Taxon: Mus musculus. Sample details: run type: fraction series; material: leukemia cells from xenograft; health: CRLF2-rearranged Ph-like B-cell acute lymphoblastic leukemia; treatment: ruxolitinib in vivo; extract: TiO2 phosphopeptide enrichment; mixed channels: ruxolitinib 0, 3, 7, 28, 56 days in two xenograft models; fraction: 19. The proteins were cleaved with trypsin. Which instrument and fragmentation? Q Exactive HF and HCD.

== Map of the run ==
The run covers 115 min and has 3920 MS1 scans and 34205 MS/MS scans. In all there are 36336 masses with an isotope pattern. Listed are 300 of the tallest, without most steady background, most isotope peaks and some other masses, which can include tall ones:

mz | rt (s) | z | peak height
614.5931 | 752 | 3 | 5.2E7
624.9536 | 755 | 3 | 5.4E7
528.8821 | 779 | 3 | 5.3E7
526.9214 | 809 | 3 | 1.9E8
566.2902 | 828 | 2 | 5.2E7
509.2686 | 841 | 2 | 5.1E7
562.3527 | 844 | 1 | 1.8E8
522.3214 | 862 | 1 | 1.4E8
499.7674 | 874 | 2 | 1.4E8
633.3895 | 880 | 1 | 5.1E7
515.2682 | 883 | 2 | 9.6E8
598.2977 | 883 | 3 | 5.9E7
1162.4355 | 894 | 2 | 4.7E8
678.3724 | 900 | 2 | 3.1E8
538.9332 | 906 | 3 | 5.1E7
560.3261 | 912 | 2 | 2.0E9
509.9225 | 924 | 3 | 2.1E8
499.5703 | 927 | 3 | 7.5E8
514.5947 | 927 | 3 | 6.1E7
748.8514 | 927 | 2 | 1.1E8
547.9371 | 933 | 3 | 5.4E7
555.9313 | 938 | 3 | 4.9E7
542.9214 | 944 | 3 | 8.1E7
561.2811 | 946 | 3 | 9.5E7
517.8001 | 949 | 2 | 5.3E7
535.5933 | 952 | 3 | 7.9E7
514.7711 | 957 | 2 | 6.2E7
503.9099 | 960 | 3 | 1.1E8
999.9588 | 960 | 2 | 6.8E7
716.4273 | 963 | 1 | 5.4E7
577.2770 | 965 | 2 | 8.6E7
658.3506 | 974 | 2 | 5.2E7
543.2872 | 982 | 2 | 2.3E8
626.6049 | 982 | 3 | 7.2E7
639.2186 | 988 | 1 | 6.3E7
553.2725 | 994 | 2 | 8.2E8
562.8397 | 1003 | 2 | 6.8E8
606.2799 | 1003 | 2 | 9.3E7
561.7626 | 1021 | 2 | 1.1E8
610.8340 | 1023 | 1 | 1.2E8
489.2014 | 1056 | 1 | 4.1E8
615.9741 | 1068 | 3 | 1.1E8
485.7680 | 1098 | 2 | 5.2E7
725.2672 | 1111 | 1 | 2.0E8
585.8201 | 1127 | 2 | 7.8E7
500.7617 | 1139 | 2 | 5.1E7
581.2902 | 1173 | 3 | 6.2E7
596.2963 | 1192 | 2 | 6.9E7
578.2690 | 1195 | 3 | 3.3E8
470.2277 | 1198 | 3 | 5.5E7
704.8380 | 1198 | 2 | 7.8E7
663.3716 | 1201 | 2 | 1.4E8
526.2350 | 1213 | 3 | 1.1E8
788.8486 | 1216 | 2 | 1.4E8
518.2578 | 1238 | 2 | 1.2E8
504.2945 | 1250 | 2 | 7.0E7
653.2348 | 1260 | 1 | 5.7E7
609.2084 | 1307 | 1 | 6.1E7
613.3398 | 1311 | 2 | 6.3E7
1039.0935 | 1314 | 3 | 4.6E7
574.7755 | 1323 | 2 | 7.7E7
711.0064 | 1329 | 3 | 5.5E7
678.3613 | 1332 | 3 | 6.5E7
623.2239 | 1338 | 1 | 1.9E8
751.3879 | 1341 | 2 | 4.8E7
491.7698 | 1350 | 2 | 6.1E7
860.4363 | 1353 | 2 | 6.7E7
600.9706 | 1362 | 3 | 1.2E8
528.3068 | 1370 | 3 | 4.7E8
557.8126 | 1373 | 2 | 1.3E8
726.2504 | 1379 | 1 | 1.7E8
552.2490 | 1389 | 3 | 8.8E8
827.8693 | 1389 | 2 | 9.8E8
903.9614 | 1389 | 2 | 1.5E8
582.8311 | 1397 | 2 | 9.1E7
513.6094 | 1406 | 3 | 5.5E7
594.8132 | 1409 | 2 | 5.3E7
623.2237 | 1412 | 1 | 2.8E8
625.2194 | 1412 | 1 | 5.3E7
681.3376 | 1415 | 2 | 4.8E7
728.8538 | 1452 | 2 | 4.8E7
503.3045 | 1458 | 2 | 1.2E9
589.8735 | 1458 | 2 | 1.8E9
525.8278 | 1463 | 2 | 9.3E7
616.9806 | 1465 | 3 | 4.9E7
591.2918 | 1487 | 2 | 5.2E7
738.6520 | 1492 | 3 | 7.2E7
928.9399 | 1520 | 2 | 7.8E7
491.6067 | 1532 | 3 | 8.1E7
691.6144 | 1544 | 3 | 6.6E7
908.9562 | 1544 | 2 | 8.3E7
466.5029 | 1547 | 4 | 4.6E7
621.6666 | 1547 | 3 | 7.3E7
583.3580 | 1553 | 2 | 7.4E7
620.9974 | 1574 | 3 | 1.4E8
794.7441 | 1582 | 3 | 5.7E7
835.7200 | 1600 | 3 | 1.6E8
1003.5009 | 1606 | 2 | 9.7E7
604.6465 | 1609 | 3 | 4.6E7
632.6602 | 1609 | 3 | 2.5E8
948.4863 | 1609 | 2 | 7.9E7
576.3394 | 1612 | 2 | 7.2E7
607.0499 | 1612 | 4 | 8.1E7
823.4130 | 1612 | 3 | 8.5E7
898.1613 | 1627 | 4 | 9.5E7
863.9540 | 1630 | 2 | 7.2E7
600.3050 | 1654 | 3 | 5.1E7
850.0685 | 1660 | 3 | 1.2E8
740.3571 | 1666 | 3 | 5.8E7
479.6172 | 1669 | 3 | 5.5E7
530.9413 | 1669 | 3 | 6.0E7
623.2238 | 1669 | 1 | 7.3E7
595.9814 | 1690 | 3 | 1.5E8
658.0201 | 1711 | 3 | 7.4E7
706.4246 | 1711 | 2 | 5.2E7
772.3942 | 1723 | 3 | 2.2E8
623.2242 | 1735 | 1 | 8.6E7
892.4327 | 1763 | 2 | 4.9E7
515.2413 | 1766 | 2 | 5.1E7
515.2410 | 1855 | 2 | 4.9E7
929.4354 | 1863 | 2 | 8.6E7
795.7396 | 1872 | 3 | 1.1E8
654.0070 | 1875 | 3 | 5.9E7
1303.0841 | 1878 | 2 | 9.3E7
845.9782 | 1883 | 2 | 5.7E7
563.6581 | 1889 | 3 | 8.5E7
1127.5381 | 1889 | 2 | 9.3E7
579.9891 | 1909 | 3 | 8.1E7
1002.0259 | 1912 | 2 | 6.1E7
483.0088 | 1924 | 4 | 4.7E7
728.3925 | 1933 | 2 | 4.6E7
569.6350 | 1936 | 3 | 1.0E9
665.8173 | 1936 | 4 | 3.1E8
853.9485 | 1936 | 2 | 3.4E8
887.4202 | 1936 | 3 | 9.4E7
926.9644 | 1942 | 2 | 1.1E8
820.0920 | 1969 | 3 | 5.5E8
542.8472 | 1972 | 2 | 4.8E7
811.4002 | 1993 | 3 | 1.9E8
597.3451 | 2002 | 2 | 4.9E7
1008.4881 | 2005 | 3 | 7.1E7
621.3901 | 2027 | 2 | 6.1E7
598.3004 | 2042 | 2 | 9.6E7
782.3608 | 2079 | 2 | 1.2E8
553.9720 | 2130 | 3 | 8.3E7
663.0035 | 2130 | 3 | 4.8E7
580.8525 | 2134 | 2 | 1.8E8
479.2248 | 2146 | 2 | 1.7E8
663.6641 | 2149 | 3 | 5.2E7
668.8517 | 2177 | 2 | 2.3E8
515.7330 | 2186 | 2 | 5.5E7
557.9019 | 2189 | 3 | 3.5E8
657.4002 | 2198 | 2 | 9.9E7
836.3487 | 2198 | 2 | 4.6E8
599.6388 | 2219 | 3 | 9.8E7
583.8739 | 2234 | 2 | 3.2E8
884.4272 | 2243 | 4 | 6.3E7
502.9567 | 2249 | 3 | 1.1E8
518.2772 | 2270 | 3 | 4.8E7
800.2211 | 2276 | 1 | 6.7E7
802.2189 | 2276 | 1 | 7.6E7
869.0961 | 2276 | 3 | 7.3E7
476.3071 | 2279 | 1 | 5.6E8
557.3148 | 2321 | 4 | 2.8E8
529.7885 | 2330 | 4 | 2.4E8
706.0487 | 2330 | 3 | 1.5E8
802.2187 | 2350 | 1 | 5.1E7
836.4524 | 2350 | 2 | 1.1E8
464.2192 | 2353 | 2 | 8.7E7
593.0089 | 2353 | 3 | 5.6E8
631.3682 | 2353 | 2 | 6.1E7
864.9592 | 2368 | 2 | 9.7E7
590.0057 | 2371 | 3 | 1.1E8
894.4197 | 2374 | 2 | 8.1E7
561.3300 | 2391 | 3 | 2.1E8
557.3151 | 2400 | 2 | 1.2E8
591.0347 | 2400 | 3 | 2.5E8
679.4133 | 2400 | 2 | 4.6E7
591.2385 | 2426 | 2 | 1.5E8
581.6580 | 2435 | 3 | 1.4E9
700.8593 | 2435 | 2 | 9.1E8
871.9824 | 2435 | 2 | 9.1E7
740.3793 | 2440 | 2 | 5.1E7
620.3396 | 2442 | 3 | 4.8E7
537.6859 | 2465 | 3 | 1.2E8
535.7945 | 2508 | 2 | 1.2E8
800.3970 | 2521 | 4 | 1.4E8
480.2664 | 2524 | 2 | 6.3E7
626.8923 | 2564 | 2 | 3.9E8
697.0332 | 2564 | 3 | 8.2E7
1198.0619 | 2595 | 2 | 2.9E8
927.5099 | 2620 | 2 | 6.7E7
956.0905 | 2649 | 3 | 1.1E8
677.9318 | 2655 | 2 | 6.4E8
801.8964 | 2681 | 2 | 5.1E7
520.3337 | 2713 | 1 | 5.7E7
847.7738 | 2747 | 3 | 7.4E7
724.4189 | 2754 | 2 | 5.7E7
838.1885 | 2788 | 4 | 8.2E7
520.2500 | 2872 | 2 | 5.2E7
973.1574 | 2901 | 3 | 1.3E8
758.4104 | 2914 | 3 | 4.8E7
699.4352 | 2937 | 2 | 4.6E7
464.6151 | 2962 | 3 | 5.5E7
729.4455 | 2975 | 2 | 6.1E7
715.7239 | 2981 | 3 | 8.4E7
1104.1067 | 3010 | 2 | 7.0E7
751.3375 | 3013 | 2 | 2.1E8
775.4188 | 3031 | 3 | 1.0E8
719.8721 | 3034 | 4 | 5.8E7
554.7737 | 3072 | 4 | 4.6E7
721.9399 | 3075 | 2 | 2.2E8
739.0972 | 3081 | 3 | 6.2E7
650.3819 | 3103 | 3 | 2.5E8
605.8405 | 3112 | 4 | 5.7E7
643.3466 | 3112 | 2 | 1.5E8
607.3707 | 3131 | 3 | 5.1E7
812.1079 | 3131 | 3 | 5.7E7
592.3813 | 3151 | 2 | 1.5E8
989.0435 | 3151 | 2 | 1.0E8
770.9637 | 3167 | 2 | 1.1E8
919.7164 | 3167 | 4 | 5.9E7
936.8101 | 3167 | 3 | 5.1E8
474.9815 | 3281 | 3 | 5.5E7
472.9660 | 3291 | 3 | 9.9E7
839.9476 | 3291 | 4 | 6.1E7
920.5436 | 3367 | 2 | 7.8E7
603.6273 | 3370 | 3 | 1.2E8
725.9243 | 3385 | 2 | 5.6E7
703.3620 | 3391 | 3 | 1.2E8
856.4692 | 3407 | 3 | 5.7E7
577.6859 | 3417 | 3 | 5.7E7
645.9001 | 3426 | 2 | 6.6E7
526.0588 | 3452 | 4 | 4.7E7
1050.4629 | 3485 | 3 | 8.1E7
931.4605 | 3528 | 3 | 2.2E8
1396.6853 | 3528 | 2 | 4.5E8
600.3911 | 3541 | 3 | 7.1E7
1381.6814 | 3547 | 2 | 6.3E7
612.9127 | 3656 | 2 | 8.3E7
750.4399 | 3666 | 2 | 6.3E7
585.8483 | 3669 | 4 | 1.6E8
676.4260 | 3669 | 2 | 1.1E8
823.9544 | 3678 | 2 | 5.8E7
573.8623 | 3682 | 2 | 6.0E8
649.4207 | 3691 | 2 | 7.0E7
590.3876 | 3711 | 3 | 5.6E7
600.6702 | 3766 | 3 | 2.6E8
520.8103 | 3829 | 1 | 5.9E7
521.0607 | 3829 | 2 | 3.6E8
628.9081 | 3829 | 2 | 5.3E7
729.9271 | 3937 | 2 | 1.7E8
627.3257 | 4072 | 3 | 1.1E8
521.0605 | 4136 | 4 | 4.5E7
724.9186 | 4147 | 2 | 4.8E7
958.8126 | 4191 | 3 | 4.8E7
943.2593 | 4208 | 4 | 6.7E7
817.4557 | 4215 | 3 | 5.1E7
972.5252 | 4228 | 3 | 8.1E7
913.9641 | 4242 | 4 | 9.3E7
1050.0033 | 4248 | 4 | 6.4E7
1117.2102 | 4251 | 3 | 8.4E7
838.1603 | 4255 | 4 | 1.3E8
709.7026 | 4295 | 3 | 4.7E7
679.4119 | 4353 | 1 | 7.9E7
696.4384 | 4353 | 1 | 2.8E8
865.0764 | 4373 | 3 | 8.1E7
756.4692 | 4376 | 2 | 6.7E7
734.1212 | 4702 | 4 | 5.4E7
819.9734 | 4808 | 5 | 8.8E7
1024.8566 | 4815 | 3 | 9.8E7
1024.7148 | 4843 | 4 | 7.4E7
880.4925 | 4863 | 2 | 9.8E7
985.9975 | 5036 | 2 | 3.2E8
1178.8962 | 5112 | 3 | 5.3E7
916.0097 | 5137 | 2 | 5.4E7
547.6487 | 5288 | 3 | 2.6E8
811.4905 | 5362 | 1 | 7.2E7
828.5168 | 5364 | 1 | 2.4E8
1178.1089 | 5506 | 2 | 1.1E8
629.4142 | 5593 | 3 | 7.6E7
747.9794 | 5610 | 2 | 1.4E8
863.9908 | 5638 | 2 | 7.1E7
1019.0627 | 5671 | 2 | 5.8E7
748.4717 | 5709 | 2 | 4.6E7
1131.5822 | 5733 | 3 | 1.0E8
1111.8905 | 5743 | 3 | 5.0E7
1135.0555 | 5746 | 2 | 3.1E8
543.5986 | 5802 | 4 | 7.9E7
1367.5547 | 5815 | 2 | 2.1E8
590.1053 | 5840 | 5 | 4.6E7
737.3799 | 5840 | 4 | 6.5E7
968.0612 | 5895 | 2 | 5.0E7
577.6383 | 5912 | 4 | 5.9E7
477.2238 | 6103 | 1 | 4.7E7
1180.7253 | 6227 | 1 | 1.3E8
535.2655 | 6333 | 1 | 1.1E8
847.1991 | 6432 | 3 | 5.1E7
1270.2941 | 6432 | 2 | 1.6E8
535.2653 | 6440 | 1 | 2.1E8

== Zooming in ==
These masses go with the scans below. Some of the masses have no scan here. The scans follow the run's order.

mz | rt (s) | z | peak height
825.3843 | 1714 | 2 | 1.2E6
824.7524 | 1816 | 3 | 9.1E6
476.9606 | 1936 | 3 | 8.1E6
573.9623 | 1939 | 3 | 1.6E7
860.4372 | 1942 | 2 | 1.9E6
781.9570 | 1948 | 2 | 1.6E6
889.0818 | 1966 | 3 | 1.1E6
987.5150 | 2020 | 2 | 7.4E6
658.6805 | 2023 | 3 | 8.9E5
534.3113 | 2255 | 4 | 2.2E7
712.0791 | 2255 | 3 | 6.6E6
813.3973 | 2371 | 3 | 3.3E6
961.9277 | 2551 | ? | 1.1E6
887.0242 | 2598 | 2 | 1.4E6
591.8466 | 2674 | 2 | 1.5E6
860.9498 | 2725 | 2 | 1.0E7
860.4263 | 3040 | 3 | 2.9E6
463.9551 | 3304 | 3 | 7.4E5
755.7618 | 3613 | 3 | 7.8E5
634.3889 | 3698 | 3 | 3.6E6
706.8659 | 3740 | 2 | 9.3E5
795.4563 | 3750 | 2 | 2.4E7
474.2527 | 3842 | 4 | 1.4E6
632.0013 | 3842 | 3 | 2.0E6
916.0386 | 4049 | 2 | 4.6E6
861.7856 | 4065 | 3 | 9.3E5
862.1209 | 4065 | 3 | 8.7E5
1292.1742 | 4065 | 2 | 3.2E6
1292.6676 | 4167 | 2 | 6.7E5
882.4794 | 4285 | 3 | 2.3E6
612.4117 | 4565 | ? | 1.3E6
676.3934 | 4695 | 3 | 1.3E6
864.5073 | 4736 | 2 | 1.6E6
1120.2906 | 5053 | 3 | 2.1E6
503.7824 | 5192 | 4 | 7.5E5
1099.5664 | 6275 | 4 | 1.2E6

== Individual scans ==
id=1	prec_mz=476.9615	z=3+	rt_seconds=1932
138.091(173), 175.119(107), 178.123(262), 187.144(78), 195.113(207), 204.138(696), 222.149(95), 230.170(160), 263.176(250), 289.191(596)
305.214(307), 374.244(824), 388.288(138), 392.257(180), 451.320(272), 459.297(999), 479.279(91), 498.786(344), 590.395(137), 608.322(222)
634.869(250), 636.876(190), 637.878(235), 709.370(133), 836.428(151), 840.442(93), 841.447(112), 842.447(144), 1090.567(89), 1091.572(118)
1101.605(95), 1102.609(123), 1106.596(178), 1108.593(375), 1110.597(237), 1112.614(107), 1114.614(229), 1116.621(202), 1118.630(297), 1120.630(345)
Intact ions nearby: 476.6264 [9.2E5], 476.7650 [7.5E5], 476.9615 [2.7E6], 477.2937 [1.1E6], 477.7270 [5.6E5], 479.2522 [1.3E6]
Match: (+304.21)-SSETLRK(+304.21)
Confidence: 70%
Runners-up: none of these - 30%
Ions assigned:
305.214	intact tag
451.320	y1
479.279	b2
590.395	y2-NH3
608.322	b3
709.370	b4

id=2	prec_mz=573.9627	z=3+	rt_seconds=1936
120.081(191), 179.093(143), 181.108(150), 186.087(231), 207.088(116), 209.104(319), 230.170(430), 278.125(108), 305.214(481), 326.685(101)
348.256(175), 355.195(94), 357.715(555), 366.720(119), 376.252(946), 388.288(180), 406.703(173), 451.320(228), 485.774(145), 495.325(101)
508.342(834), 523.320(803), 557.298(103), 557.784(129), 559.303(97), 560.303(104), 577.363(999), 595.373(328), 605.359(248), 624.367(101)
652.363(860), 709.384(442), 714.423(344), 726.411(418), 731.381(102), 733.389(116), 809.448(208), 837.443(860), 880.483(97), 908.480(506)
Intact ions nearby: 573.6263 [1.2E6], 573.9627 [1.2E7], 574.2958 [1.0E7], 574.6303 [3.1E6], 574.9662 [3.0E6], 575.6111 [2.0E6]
Match: (+304.21)-AFEGQAHS(+79.97)GK(+304.21)
Confidence: 99%
Ions assigned:
120.081	imm F
181.108	AH-CO internal
186.087	GQ internal
209.104	AH internal
305.214	intact tag
348.256	a1
357.715	y4-H3PO4^2
376.252	b1
406.703	y4^2
451.320	y1
485.774	y7-H3PO4^2
495.325	a2
508.342	y2
523.320	b2
557.784	b8-H3PO4^2
577.363	y3-H3PO4
624.367	a3
652.363	b3
709.384	b4
714.423	y4-H3PO4
809.448	a5
837.443	b5
880.483	a6
908.480	b6

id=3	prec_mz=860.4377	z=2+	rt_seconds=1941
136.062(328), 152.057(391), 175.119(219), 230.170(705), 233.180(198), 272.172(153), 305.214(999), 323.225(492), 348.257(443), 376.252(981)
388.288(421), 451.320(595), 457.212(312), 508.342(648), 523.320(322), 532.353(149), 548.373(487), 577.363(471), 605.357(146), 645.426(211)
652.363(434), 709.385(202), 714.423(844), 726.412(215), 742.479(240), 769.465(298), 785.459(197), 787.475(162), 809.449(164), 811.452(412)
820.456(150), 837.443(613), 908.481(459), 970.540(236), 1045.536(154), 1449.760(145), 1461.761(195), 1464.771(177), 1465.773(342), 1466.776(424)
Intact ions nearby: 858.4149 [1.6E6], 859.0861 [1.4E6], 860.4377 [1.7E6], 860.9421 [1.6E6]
Same neutral mass as scan 2, at another charge and at about the same time. Recurring here: that scan's b1, b2, b3, b4, b5, b6, y1 and y2.
Match: (+304.21)-AFEGQAHS(+79.97)GK(+304.21)
Confidence: 99%
Ions assigned:
305.214	intact tag
348.257	a1
376.252	b1
451.320	y1
508.342	y2
523.320	b2
577.363	y3-H3PO4
652.363	b3
709.385	b4
714.423	y4-H3PO4
785.459	y5-H3PO4
809.449	a5
811.452	precursor-H3PO4^2
837.443	b5
908.481	b6
970.540	y7-H3PO4
1045.536	b7

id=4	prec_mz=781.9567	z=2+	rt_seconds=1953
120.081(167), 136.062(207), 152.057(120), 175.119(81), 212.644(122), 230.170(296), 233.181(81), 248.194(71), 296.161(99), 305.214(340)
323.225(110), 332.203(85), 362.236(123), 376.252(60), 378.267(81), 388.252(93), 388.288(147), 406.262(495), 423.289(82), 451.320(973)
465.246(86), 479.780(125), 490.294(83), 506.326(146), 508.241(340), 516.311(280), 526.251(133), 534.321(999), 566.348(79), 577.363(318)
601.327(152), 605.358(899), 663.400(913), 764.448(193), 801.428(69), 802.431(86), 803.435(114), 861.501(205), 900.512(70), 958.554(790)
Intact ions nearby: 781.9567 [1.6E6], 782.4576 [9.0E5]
Match: (+304.21)-TQAPPTPDK(+304.21)
Confidence: 99%
Ions assigned:
296.161	PPT internal
305.214	intact tag
378.267	a1
406.262	b1
451.320	y1
479.780	y6^2
506.326	a2
508.241	PPTPD internal
516.311	b2-H2O
534.321	b2
566.348	y2
577.363	a3
605.358	b3
663.400	y3
764.448	y4
861.501	y5
900.512	b6
958.554	y6

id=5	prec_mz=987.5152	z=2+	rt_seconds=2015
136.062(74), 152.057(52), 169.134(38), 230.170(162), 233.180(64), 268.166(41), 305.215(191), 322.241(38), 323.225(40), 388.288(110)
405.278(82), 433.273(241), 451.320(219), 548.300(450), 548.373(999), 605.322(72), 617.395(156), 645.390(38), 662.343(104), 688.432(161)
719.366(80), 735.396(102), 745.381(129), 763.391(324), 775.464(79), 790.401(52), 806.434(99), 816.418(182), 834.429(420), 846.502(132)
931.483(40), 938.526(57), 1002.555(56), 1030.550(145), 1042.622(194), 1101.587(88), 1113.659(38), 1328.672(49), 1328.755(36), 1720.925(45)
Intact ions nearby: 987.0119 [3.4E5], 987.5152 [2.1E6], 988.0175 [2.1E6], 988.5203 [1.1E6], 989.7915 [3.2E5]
Match: (+304.21)-QDGGTAPVAASS(+79.97)PK(+304.21)
Confidence: 95%
Ions assigned:
268.166	APV internal
305.215	intact tag
405.278	a1
433.273	b1
451.320	y1
548.300	b2
548.373	y2
605.322	b3
617.395	y3-H3PO4
662.343	b4
735.396	a5
745.381	b5-H2O
763.391	b5
775.464	y5-H3PO4
806.434	a6
816.418	b6-H2O
834.429	b6
846.502	y6-H3PO4
931.483	b7
938.526	precursor-H3PO4^2
1002.555	a8
1030.550	b8
1042.622	y8-H3PO4
1101.587	b9
1113.659	y9-H3PO4
1328.672	b12-H3PO4
1328.755	y12-H3PO4

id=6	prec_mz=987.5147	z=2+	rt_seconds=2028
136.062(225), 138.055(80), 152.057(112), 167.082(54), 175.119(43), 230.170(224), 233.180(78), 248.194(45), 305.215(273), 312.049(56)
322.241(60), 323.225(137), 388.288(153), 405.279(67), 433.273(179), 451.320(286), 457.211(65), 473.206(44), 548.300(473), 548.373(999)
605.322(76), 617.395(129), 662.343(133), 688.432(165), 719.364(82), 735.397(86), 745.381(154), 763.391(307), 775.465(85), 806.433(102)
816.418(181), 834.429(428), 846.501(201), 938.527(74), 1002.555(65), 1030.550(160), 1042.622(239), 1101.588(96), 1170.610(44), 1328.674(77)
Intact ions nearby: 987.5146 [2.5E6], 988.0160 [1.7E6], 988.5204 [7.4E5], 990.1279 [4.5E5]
Same precursor as scan 5 and at about the same time. Shared peaks include that scan's b3, b4, b5, b6, b8, b9, y1 and y2.
Match: (+304.21)-QDGGTAPVAASS(+79.97)PK(+304.21)
Confidence: 95%
Ions assigned:
305.215	intact tag
405.279	a1
433.273	b1
451.320	y1
548.300	b2
548.373	y2
605.322	b3
617.395	y3-H3PO4
662.343	b4
735.397	a5
745.381	b5-H2O
763.391	b5
775.465	y5-H3PO4
806.433	a6
816.418	b6-H2O
834.429	b6
846.501	y6-H3PO4
938.527	precursor-H3PO4^2
1002.555	a8
1030.550	b8
1042.622	y8-H3PO4
1101.588	b9
1328.674	b12-H3PO4

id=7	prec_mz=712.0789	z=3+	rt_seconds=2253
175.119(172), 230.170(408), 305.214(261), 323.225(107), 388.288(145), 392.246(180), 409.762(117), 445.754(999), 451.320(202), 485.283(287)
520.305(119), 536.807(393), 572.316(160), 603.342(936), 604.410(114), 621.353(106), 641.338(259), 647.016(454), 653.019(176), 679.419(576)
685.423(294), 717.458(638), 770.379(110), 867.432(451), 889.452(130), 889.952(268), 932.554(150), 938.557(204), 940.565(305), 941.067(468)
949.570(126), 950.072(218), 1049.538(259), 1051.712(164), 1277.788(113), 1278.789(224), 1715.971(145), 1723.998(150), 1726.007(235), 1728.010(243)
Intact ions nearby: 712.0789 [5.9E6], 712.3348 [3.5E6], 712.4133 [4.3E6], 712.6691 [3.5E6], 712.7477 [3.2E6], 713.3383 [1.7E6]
Match: (+304.21)-SQT(+79.97)PERPAK(+304.21)K(+304.21)
Confidence: 95%
Ions assigned:
305.214	intact tag
392.246	b1
451.320	y1
520.305	b2
603.342	b3-H3PO4
604.410	y5^2
679.419	precursor-H3PO4^3
717.458	y7^2
1051.712	y4

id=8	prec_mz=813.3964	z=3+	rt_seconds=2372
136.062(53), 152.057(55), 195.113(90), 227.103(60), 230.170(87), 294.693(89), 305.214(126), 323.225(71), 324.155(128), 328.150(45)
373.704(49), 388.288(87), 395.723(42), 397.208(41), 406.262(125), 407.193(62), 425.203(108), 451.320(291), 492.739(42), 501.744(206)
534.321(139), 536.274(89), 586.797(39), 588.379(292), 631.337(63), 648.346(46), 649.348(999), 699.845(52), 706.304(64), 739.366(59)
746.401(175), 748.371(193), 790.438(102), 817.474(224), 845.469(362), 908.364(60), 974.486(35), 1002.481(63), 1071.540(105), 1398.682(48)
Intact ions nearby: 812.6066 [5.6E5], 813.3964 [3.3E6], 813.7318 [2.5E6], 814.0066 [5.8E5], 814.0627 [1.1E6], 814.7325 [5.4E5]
Match: (+304.21)-TQDPVPPETPS(+79.97)DSDHK(+304.21)
Confidence: 95%
Ions assigned:
195.113	PP internal
227.103	PE internal
294.693	y2^2
305.214	intact tag
324.155	PPE internal
328.150	PET internal
395.723	y4^2
406.262	b1
425.203	PPET internal
451.320	y1
534.321	b2
536.274	y7-H3PO4^2
586.797	y8-H3PO4^2
588.379	y2
631.337	b3-H2O
649.348	b3
699.845	y10-H3PO4^2
746.401	b4
748.371	y11-H3PO4^2
790.438	y4
817.474	a5
845.469	b5
974.486	y6-H3PO4
1071.540	y7-H3PO4
1398.682	y10-H3PO4

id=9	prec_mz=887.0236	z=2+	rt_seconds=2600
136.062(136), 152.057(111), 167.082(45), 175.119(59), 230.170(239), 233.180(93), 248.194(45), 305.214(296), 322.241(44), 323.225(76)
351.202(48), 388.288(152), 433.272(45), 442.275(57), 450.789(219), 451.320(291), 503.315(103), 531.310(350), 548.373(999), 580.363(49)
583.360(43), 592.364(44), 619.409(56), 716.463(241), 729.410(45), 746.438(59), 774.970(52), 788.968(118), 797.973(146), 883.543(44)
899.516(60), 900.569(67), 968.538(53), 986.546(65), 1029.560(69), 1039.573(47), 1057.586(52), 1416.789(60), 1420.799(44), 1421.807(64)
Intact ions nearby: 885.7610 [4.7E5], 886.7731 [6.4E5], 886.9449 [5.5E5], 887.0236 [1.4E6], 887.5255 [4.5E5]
Match: (+42.01)-PEPTK(+304.21)SAPAPK(+304.21)
Confidence: 99%
Ions assigned:
305.214	intact tag
451.320	y1
548.373	y2
619.409	y3
716.463	y4
899.516	b5
968.538	b6-H2O
986.546	b6
1039.573	b7-H2O
1057.586	b7

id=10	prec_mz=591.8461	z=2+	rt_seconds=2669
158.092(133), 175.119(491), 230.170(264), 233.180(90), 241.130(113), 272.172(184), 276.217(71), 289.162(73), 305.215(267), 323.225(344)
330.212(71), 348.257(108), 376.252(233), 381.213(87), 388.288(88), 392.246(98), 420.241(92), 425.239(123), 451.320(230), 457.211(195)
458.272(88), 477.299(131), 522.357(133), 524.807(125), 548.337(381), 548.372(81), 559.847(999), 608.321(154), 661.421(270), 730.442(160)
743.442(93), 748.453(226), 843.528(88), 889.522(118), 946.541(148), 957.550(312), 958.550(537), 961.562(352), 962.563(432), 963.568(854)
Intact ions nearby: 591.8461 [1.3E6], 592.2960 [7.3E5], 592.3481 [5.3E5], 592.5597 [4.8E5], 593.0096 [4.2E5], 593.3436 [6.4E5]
Match: (+304.21)-ATAISLM(+15.99)R
Confidence: 99%
Ions assigned:
158.092	y1-NH3
175.119	y1
305.215	intact tag
348.257	a1
376.252	b1
458.272	y4-CH4SO
477.299	b2
548.337	b3
559.847	precursor-CH4SO^2
661.421	b4
730.442	b5-H2O
743.442	y7-CH4SO
748.453	b5
843.528	b6-H2O

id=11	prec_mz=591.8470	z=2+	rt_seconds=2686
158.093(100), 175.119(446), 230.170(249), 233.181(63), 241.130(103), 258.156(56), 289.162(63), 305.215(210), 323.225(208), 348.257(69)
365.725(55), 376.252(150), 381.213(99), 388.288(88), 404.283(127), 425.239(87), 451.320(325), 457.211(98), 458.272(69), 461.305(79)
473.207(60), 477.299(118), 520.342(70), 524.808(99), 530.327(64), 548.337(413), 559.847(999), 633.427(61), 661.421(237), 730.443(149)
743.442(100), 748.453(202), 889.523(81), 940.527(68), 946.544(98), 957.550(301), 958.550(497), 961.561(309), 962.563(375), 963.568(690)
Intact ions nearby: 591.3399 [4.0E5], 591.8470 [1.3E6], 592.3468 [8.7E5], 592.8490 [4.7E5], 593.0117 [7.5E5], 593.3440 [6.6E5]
Same precursor as scan 10 and at about the same time. Shared peaks include scan 10's b1, b2, b3, b4, b5 and y1.
Match: (+304.21)-ATAISLM(+15.99)R
Confidence: 99%
Ions assigned:
158.093	y1-NH3
175.119	y1
258.156	y2-CH4SO
305.215	intact tag
348.257	a1
376.252	b1
458.272	y4-CH4SO
477.299	b2
520.342	a3
530.327	b3-H2O
548.337	b3
559.847	precursor-CH4SO^2
633.427	a4
661.421	b4
730.443	b5-H2O
743.442	y7-CH4SO
748.453	b5

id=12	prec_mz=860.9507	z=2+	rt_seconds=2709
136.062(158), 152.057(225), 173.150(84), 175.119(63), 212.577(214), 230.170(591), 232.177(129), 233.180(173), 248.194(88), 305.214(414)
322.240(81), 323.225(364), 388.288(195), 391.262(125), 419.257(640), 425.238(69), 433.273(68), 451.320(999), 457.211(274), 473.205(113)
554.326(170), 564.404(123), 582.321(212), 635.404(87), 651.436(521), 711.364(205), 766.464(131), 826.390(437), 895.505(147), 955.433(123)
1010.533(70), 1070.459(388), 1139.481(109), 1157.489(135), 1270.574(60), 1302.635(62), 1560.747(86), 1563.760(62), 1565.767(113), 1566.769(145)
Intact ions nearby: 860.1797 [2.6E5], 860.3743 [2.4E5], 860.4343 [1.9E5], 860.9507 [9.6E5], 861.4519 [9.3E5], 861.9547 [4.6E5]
Match: (+304.21)-NYEDEDSLK(+304.21)
Confidence: 99%
Ions assigned:
305.214	intact tag
391.262	a1
419.257	b1
451.320	y1
554.326	a2
564.404	y2
582.321	b2
651.436	y3
711.364	b3
766.464	y4
826.390	b4
895.505	y5
955.433	b5
1010.533	y6
1070.459	b6
1139.481	b7-H2O
1157.489	b7
1270.574	b8
1302.635	y8

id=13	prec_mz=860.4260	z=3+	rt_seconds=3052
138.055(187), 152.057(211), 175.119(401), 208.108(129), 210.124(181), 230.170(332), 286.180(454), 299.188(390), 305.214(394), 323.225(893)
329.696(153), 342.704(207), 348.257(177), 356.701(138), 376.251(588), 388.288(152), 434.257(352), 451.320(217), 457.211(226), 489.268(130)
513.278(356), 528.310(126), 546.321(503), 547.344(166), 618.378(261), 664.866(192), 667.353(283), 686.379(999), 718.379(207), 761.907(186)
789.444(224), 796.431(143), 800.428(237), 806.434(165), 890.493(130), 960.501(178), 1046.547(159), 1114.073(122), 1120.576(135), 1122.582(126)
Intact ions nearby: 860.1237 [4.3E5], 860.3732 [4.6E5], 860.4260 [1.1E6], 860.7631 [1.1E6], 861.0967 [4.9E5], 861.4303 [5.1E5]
Match: (+304.21)-ELAGNTSS(+79.97)PPLSPGRPSPM(+15.99)QR
Confidence: 55%
Runners-up: (+304.21)-ELAGNTS(+79.97)SPPLSPGRPSPM(+15.99)QR - 25%; (+304.21)-ELAGNTSSPPLSPGRPS(+79.97)PM(+15.99)QR - 5%; none of these - 15%
These differ only in where the modification sits.
Ions assigned for the first candidate:
175.119	y1
305.214	intact tag
434.257	b1
547.344	b2
618.378	b3
667.353	y6-CH4SO
686.379	y13-CH4SO^2
718.379	y13^2
789.444	b5
890.493	b6
960.501	b7-NH3
1046.547	b8-H3PO4

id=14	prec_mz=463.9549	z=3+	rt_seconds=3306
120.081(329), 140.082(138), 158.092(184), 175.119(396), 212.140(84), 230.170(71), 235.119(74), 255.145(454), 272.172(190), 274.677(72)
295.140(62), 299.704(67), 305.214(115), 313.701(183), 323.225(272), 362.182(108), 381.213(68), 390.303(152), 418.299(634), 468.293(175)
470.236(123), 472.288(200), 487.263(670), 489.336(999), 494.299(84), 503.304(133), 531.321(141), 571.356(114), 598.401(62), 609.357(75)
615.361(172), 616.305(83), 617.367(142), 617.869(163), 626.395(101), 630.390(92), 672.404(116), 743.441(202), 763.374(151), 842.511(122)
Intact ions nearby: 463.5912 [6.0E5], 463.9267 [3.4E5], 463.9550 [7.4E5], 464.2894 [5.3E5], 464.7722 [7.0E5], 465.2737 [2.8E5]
Match: (+304.21)-SRVATVSLPR
Confidence: 99%
Ions assigned:
158.092	y1-NH3
175.119	y1
255.145	y2-NH3
272.172	y2
274.677	b2^2
305.214	intact tag
472.288	y4
494.299	b7-H2O^2
503.304	b7^2
531.321	b2-NH3
571.356	y5
630.390	b3-NH3
672.404	y6
743.441	y7
842.511	y8

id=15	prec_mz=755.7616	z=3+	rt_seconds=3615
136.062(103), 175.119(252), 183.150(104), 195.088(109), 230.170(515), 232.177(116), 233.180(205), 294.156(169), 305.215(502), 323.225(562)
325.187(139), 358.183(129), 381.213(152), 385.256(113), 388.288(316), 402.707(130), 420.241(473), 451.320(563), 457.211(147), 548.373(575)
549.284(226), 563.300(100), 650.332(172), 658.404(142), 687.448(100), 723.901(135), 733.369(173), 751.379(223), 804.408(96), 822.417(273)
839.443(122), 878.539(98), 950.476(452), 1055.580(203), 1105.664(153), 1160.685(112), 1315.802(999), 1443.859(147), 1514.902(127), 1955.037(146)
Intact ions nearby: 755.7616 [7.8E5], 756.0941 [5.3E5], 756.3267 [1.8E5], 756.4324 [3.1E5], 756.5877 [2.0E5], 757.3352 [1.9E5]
Match: (+304.21)-DETTAQPLNLSSRPK(+304.21)
Confidence: 99%
Ions assigned:
305.215	intact tag
325.187	PLN internal
420.241	b1
451.320	y1
548.373	y2
549.284	b2
650.332	b3
658.404	y9^2
687.448	y3-NH3
733.369	b4-H2O
751.379	b4
804.408	b5-H2O
822.417	b5
878.539	y5
950.476	b6
1105.664	y7
1315.802	y9
1443.859	y10
1514.902	y11

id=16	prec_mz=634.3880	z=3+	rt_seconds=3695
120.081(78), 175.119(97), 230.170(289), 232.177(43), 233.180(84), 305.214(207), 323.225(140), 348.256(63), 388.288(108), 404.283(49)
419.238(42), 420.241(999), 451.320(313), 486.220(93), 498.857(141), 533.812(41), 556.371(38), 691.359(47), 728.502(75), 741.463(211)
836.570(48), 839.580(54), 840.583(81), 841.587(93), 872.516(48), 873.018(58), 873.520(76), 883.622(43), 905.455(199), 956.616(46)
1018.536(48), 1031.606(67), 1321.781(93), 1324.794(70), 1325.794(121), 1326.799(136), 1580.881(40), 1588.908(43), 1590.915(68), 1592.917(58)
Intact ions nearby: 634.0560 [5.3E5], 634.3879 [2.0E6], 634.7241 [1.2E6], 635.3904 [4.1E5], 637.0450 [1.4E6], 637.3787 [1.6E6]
Match: (+304.21)-DPSSVDIK(+304.21)K(+304.21)
Confidence: 98%
Ions assigned:
305.214	intact tag
420.241	b1
451.320	y1
486.220	PSSVD internal
498.857	y3^2
556.371	y4^2
691.359	b4
741.463	y8^2
883.622	y2
905.455	b6
1018.536	b7

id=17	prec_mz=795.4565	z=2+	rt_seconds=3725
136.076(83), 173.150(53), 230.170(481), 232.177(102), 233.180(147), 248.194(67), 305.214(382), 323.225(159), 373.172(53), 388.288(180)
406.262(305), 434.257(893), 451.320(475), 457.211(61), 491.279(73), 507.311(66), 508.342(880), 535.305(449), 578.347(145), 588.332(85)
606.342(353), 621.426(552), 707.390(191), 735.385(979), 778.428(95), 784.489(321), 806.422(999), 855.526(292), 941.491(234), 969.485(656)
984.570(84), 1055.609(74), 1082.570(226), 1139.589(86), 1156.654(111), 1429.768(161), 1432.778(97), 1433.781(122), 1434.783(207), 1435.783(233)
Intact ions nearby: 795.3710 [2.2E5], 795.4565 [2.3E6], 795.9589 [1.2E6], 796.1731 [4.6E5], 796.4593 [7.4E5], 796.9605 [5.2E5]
Match: (+304.21)-ETAEAYLGK(+304.21)
Confidence: 99%
Ions assigned:
136.076	imm Y
305.214	intact tag
373.172	TAEA internal
406.262	a1
434.257	b1
451.320	y1
507.311	a2
508.342	y2
535.305	b2
578.347	a3
588.332	b3-H2O
606.342	b3
621.426	y3
707.390	a4
735.385	b4
778.428	a5
784.489	y4
806.422	b5
855.526	y5
941.491	a6
969.485	b6
984.570	y6
1055.609	y7
1082.570	b7
1139.589	b8
1156.654	y8

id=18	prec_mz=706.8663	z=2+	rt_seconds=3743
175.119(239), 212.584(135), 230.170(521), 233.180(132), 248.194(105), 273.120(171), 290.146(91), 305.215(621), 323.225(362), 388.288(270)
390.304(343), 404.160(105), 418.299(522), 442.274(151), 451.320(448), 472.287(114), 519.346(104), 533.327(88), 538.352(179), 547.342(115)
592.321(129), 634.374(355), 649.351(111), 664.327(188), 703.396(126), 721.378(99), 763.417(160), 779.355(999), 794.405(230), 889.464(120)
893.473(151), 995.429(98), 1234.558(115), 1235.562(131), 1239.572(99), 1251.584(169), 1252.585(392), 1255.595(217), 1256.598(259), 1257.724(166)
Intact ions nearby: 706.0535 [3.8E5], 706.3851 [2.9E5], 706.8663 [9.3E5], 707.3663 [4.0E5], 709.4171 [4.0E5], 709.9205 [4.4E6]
Match: (+304.21)-LTDC(+57.02)VVMRD
Confidence: 99%
Ions assigned:
273.120	y2-NH3
290.146	y2
305.215	intact tag
390.304	a1
404.160	y3-NH3
418.299	b1
519.346	b2
634.374	b3
779.355	y6
794.405	b4
893.473	b5
995.429	y8

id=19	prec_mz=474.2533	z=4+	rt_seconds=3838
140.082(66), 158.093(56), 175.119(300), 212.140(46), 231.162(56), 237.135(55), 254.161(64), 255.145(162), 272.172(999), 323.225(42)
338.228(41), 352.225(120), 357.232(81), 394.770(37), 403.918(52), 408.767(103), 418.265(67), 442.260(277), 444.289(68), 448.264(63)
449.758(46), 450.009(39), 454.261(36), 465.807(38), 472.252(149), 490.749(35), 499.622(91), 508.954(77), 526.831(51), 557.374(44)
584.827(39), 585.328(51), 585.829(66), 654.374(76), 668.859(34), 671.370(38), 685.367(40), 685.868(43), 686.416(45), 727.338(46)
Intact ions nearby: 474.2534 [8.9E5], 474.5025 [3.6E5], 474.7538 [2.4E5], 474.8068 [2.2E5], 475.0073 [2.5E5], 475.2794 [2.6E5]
Match: (+304.21)-RLELPRAS(+79.97)DAEPR
Confidence: 99%
Ions assigned:
158.093	y1-NH3
175.119	y1
231.162	b1^2
254.161	y2-H2O
255.145	y2-NH3
272.172	y2
352.225	b3^2
357.232	b6^3
408.767	b4^2
449.758	precursor-H3PO4^4
450.009	precursor-H3PO4^4+i
472.252	y4
490.749	y9-H3PO4^2
526.831	b6-NH3^2
557.374	b2-NH3
686.416	b3-NH3
727.338	y7-H3PO4

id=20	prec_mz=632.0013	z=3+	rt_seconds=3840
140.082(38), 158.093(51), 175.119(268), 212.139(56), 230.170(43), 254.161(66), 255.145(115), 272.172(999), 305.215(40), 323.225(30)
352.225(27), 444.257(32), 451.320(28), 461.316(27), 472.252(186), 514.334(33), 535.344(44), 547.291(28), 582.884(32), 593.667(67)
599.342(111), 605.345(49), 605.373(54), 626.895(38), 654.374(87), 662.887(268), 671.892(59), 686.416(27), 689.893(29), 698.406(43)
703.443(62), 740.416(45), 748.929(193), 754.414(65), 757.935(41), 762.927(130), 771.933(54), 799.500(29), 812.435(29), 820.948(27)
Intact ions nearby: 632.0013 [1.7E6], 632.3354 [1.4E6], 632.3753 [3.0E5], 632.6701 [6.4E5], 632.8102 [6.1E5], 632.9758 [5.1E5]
Same neutral mass as scan 19, in a different charge state and at about the same time. Shared peaks include scan 19's b3^2, y1, y2 and y4.
Match: (+304.21)-RLELPRAS(+79.97)DAEPR
Confidence: 99%
Ions assigned:
158.093	y1-NH3
175.119	y1
254.161	y2-H2O
255.145	y2-NH3
272.172	y2
305.215	intact tag
352.225	b3^2
461.316	b1
472.252	y4
535.344	b6^2
547.291	y10-H3PO4^2
599.342	precursor-H3PO4^3
605.373	b8-H3PO4^2
662.887	b9-H3PO4^2
686.416	b3-NH3
698.406	b10-H3PO4^2
703.443	b3
762.927	b11-H3PO4^2
799.500	b4-NH3

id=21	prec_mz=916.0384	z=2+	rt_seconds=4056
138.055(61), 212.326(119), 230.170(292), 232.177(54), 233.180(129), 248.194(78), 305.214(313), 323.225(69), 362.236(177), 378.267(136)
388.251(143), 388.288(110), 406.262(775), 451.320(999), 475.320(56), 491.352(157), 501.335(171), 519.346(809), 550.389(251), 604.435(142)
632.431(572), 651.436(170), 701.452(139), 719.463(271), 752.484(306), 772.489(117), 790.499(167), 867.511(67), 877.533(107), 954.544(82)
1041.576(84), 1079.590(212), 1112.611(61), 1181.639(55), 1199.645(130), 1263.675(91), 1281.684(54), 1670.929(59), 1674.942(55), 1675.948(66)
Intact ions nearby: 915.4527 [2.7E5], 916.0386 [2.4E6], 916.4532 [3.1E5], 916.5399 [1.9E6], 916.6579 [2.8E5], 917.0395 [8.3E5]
Match: (+304.21)-TLISASSDTTVK(+304.21)
Confidence: 99%
Ions assigned:
305.214	intact tag
378.267	a1
406.262	b1
451.320	y1
491.352	a2
501.335	b2-H2O
519.346	b2
550.389	y2
604.435	a3
632.431	b3
651.436	y3
701.452	b4-H2O
719.463	b4
752.484	y4
772.489	b5-H2O
790.499	b5
867.511	y5
877.533	b6
954.544	y6
1041.576	y7
1079.590	b8
1112.611	y8
1181.639	y9-H2O
1199.645	y9
1263.675	b10-H2O
1281.684	b10

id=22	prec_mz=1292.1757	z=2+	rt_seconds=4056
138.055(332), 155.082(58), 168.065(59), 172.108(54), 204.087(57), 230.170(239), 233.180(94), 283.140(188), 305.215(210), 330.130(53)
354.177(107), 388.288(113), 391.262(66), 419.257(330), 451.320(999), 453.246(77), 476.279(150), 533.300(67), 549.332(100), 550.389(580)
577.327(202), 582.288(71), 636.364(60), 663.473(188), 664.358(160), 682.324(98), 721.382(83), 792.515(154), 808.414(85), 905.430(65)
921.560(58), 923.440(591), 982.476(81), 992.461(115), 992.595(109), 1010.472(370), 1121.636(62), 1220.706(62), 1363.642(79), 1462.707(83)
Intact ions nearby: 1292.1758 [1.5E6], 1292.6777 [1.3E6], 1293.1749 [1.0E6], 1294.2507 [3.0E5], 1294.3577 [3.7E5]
Match: (+304.21)-NGTSGSDSPGQAVEAEEIVK(+304.21)
Confidence: 99%
Ions assigned:
155.082	PG internal
283.140	PGQ internal
305.215	intact tag
330.130	EAE internal
354.177	PGQA internal
391.262	a1
419.257	b1
451.320	y1
453.246	PGQAV internal
476.279	b2
549.332	a3
550.389	y2
577.327	b3
582.288	PGQAVE internal
636.364	a4
663.473	y3
664.358	b4
721.382	b5
792.515	y4
808.414	b6
905.430	b7-H2O
921.560	y5
923.440	b7
982.476	a8
992.461	b8-H2O
992.595	y6
1010.472	b8
1121.636	y7
1220.706	y8
1363.642	b12
1462.707	b13

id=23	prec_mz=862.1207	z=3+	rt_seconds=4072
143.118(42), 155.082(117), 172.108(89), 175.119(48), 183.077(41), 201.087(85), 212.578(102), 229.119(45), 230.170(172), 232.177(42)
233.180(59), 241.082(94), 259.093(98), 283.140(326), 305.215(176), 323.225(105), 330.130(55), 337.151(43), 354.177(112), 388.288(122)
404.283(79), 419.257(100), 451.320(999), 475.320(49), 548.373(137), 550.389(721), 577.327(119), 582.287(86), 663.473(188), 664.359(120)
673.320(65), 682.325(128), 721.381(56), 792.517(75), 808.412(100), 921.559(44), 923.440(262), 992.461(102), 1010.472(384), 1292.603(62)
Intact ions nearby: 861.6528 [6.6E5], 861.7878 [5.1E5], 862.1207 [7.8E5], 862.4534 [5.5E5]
Match: (+304.21)-NGTSGSDSPGQAVEAEEIVK(+304.21) with an M+1 precursor
Confidence: 99%
Ions assigned:
155.082	PG internal
183.077	EA-H2O internal
201.087	EA internal
229.119	VE internal
241.082	EE-H2O internal
259.093	EE internal
283.140	PGQ internal
305.215	intact tag
330.130	EAE internal
354.177	PGQA internal
419.257	b1
451.320	y1
550.389	y2
577.327	b3
582.287	PGQAVE internal
663.473	y3
664.359	b4
721.381	b5
792.517	y4
808.412	b6
921.559	y5
923.440	b7
992.461	b8-H2O
1010.472	b8
1292.603	b11

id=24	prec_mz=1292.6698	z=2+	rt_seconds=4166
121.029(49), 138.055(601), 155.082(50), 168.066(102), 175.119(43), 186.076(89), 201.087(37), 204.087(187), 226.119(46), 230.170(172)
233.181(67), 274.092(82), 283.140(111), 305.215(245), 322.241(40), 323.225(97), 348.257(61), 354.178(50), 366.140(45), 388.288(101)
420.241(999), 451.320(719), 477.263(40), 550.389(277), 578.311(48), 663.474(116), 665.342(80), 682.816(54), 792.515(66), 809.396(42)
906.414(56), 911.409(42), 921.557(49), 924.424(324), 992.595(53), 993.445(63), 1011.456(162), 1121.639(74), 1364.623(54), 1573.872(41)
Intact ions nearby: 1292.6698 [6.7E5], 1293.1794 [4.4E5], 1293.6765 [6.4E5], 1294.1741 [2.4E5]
Relative to scan 22, the neutral mass is about 0.99 Da heavier. Recurring here: that scan's y1, y2, y3, y4, y5, y6 and y7. Shifted by that mass: that scan's b1 to 420.241, b2 to 477.263, b3 to 578.311, b4 to 665.342, b6 to 809.396.
Match: (+304.21)-N(+0.98)GTSGSDSPGQAVEAEEIVK(+304.21)
Confidence: 99%
Ions assigned:
155.082	PG internal
201.087	EA internal
283.140	PGQ internal
305.215	intact tag
354.178	PGQA internal
420.241	b1
451.320	y1
477.263	b2
550.389	y2
578.311	b3
663.474	y3
665.342	b4
792.515	y4
809.396	b6
906.414	b7-H2O
921.557	y5
924.424	b7
992.595	y6
993.445	b8-H2O
1011.456	b8
1121.639	y7
1364.623	b12
1573.872	y12

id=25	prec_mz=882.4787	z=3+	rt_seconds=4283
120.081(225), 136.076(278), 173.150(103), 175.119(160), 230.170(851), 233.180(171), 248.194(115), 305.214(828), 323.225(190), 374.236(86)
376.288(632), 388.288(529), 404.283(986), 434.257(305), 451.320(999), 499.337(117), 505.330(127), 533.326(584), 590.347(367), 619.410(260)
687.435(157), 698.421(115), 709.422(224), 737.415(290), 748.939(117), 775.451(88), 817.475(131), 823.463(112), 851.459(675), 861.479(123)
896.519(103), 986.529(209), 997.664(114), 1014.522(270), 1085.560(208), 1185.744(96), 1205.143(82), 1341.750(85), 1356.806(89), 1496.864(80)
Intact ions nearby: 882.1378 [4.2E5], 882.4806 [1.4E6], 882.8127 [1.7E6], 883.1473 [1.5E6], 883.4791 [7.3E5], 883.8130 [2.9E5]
Match: (+304.21)-VEGFNYAGM(+15.99)GNSTNK(+304.21)K(+304.21)
Confidence: 99%
Ions assigned:
120.081	imm F
136.076	imm Y
305.214	intact tag
376.288	a1
404.283	b1
451.320	y1
499.337	y3^2
505.330	a2
533.326	b2
590.347	b3
709.422	a4
737.415	b4
823.463	a5
851.459	b5
986.529	a6
997.664	y3
1014.522	b6
1085.560	b7
1185.744	y5
1356.806	y7
1496.864	y9-CH4SO

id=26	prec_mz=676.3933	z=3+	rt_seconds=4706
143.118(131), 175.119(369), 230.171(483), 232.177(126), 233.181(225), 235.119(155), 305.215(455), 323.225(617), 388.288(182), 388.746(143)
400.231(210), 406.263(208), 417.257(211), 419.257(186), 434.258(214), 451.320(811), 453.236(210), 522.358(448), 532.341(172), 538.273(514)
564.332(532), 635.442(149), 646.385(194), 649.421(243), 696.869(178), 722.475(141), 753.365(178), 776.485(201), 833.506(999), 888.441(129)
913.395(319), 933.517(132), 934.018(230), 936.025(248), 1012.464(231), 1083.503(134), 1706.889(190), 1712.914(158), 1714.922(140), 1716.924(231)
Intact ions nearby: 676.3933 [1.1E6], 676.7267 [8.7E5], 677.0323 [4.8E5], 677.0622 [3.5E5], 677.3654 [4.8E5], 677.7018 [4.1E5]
Match: (+304.21)-EAERDVSLTSLAK(+304.21)
Confidence: 99%
Ions assigned:
305.215	intact tag
406.263	a1
434.258	b1
451.320	y1
453.236	b5^2
522.358	y2
635.442	y3
696.869	b10^2
722.475	y4
888.441	b5-NH3

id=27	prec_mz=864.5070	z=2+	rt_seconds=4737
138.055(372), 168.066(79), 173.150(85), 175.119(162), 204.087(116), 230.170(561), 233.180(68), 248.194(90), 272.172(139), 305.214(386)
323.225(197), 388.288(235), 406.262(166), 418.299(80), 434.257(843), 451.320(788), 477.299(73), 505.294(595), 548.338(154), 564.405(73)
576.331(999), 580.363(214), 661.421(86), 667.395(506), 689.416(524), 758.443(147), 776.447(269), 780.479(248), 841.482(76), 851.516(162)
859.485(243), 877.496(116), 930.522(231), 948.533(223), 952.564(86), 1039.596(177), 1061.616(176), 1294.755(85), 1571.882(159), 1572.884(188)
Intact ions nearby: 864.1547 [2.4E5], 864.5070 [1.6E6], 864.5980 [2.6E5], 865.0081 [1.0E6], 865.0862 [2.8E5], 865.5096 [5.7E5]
Match: (+304.21)-EAALSTALSEK(+304.21)
Confidence: 99%
Ions assigned:
305.214	intact tag
406.262	a1
434.257	b1
451.320	y1
477.299	a2
505.294	b2
548.338	a3
576.331	b3
580.363	y2
661.421	a4
667.395	y3
689.416	b4
758.443	b5-H2O
776.447	b5
780.479	y4
851.516	y5
859.485	b6-H2O
877.496	b6
930.522	b7-H2O
948.533	b7
952.564	y6
1039.596	y7
1061.616	b8
1294.755	y10

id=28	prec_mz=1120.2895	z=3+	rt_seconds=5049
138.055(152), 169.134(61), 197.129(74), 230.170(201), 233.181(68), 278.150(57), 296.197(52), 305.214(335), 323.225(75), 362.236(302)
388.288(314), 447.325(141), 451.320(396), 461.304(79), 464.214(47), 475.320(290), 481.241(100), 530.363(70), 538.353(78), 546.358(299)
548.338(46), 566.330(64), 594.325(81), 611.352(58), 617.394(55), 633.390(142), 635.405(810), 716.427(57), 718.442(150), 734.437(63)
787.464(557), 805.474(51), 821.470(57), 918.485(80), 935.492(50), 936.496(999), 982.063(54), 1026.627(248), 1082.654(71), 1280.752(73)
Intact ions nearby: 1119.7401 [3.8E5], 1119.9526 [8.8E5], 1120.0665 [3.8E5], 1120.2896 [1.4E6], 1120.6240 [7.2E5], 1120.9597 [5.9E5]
Match: (+304.21)-GIASTSDPPTANIK(+304.21)PTPVVST(+79.97)PSK(+304.21) with an M+1 precursor
Confidence: 95%
Ions assigned:
169.134	PV-CO internal
197.129	PV internal
296.197	PVV internal
305.214	intact tag
362.236	b1
447.325	a2
451.320	y1
475.320	b2
481.241	PPTAN internal
530.363	K(+304.21)P internal
538.353	y2
546.358	b3
594.325	PPTANI internal
617.394	y3-H2O
633.390	b4
635.405	y3
716.427	b5-H2O
718.442	y4-H3PO4
734.437	b5
805.474	y5-H3PO4
821.470	b6
918.485	b7-H2O
936.496	b7

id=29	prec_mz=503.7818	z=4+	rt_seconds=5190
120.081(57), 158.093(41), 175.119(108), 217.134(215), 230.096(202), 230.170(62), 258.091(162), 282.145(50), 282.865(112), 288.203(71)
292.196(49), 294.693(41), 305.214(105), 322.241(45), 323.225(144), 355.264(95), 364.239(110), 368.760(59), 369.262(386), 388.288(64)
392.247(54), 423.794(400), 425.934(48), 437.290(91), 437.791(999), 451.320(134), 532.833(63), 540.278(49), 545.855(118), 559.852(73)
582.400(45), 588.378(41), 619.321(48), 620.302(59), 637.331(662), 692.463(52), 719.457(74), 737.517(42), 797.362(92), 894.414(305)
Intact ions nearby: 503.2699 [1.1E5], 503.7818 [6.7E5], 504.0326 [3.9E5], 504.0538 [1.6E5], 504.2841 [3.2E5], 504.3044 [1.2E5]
Match: (+304.21)-K(+304.21)HPFPC(+57.02)PTTYR
Confidence: 99%
Ions assigned:
120.081	imm F
158.093	y1-NH3
175.119	y1
230.096	PC(+57.02)-CO internal
258.091	PC(+57.02) internal
292.196	b2^3
305.214	intact tag
369.262	b1^2
437.791	b2^2
540.278	y4
559.852	b4^2
619.321	y5-H2O
620.302	y5-NH3
637.331	y5
737.517	b1
797.362	y6
894.414	y7

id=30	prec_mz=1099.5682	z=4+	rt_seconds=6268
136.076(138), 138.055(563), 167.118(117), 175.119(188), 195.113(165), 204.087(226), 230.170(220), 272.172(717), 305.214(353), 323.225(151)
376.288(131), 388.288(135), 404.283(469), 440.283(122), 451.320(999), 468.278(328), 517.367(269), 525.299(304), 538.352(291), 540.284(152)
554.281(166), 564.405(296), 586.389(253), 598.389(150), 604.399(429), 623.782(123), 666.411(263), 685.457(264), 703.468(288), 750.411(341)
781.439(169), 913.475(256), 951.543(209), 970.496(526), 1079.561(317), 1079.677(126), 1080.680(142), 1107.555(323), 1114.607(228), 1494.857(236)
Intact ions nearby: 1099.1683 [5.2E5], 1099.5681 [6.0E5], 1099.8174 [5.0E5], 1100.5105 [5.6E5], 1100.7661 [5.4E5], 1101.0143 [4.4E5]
Match: (+304.21)-YGPQYGHPPPPPPPPDYGPHADSPVLM(+15.99)VYGLDQSK(+304.21)
Confidence: 50%
Runners-up: none of these - 50%
Ions assigned:
136.076	imm Y
167.118	PP-CO internal
195.113	PP internal
305.214	intact tag
440.283	a1
451.320	y1
468.278	b1
525.299	b2
538.352	y2
554.281	b7^2
666.411	y3
750.411	b4
781.439	y4
913.475	b5
951.543	y6
970.496	b6
1079.561	a7
1107.555	b7
1114.607	y7

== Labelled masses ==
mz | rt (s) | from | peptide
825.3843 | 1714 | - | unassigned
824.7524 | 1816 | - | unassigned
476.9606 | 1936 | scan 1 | (+304.21)-SSETLRK(+304.21) (uncertain)
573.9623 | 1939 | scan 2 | (+304.21)-AFEGQAHS(+79.97)GK(+304.21)
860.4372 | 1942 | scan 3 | (+304.21)-AFEGQAHS(+79.97)GK(+304.21)
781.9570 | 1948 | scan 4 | (+304.21)-TQAPPTPDK(+304.21)
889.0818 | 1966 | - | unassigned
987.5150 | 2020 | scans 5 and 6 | (+304.21)-QDGGTAPVAASS(+79.97)PK(+304.21)
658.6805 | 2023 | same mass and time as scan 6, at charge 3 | (+304.21)-QDGGTAPVAASS(+79.97)PK(+304.21)
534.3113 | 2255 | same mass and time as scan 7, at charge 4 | (+304.21)-SQT(+79.97)PERPAK(+304.21)K(+304.21)
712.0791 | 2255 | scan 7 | (+304.21)-SQT(+79.97)PERPAK(+304.21)K(+304.21)
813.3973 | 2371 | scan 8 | (+304.21)-TQDPVPPETPS(+79.97)DSDHK(+304.21)
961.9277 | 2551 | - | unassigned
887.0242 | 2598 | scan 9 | (+42.01)-PEPTK(+304.21)SAPAPK(+304.21)
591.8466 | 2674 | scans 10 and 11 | (+304.21)-ATAISLM(+15.99)R
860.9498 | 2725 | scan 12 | (+304.21)-NYEDEDSLK(+304.21)
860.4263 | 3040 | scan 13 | (+304.21)-ELAGNTSS(+79.97)PPLSPGRPSPM(+15.99)QR (site uncertain)
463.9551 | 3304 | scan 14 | (+304.21)-SRVATVSLPR
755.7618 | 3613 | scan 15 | (+304.21)-DETTAQPLNLSSRPK(+304.21)
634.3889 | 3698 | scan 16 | (+304.21)-DPSSVDIK(+304.21)K(+304.21)
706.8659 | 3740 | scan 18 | (+304.21)-LTDC(+57.02)VVMRD
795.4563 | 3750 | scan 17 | (+304.21)-ETAEAYLGK(+304.21)
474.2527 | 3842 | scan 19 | (+304.21)-RLELPRAS(+79.97)DAEPR
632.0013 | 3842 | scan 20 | (+304.21)-RLELPRAS(+79.97)DAEPR
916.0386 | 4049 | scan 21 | (+304.21)-TLISASSDTTVK(+304.21)
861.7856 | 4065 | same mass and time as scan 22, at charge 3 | (+304.21)-NGTSGSDSPGQAVEAEEIVK(+304.21)
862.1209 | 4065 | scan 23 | (+304.21)-NGTSGSDSPGQAVEAEEIVK(+304.21) with an M+1 precursor
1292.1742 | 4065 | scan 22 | (+304.21)-NGTSGSDSPGQAVEAEEIVK(+304.21)
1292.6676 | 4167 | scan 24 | (+304.21)-N(+0.98)GTSGSDSPGQAVEAEEIVK(+304.21)
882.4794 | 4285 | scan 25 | (+304.21)-VEGFNYAGM(+15.99)GNSTNK(+304.21)K(+304.21)
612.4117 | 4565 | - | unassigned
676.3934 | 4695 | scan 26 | (+304.21)-EAERDVSLTSLAK(+304.21)
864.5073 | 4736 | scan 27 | (+304.21)-EAALSTALSEK(+304.21)
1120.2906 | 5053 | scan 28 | (+304.21)-GIASTSDPPTANIK(+304.21)PTPVVST(+79.97)PSK(+304.21) with an M+1 precursor
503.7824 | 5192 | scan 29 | (+304.21)-K(+304.21)HPFPC(+57.02)PTTYR
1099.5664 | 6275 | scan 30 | (+304.21)-YGPQYGHPPPPPPPPDYGPHADSPVLM(+15.99)VYGLDQSK(+304.21) (uncertain)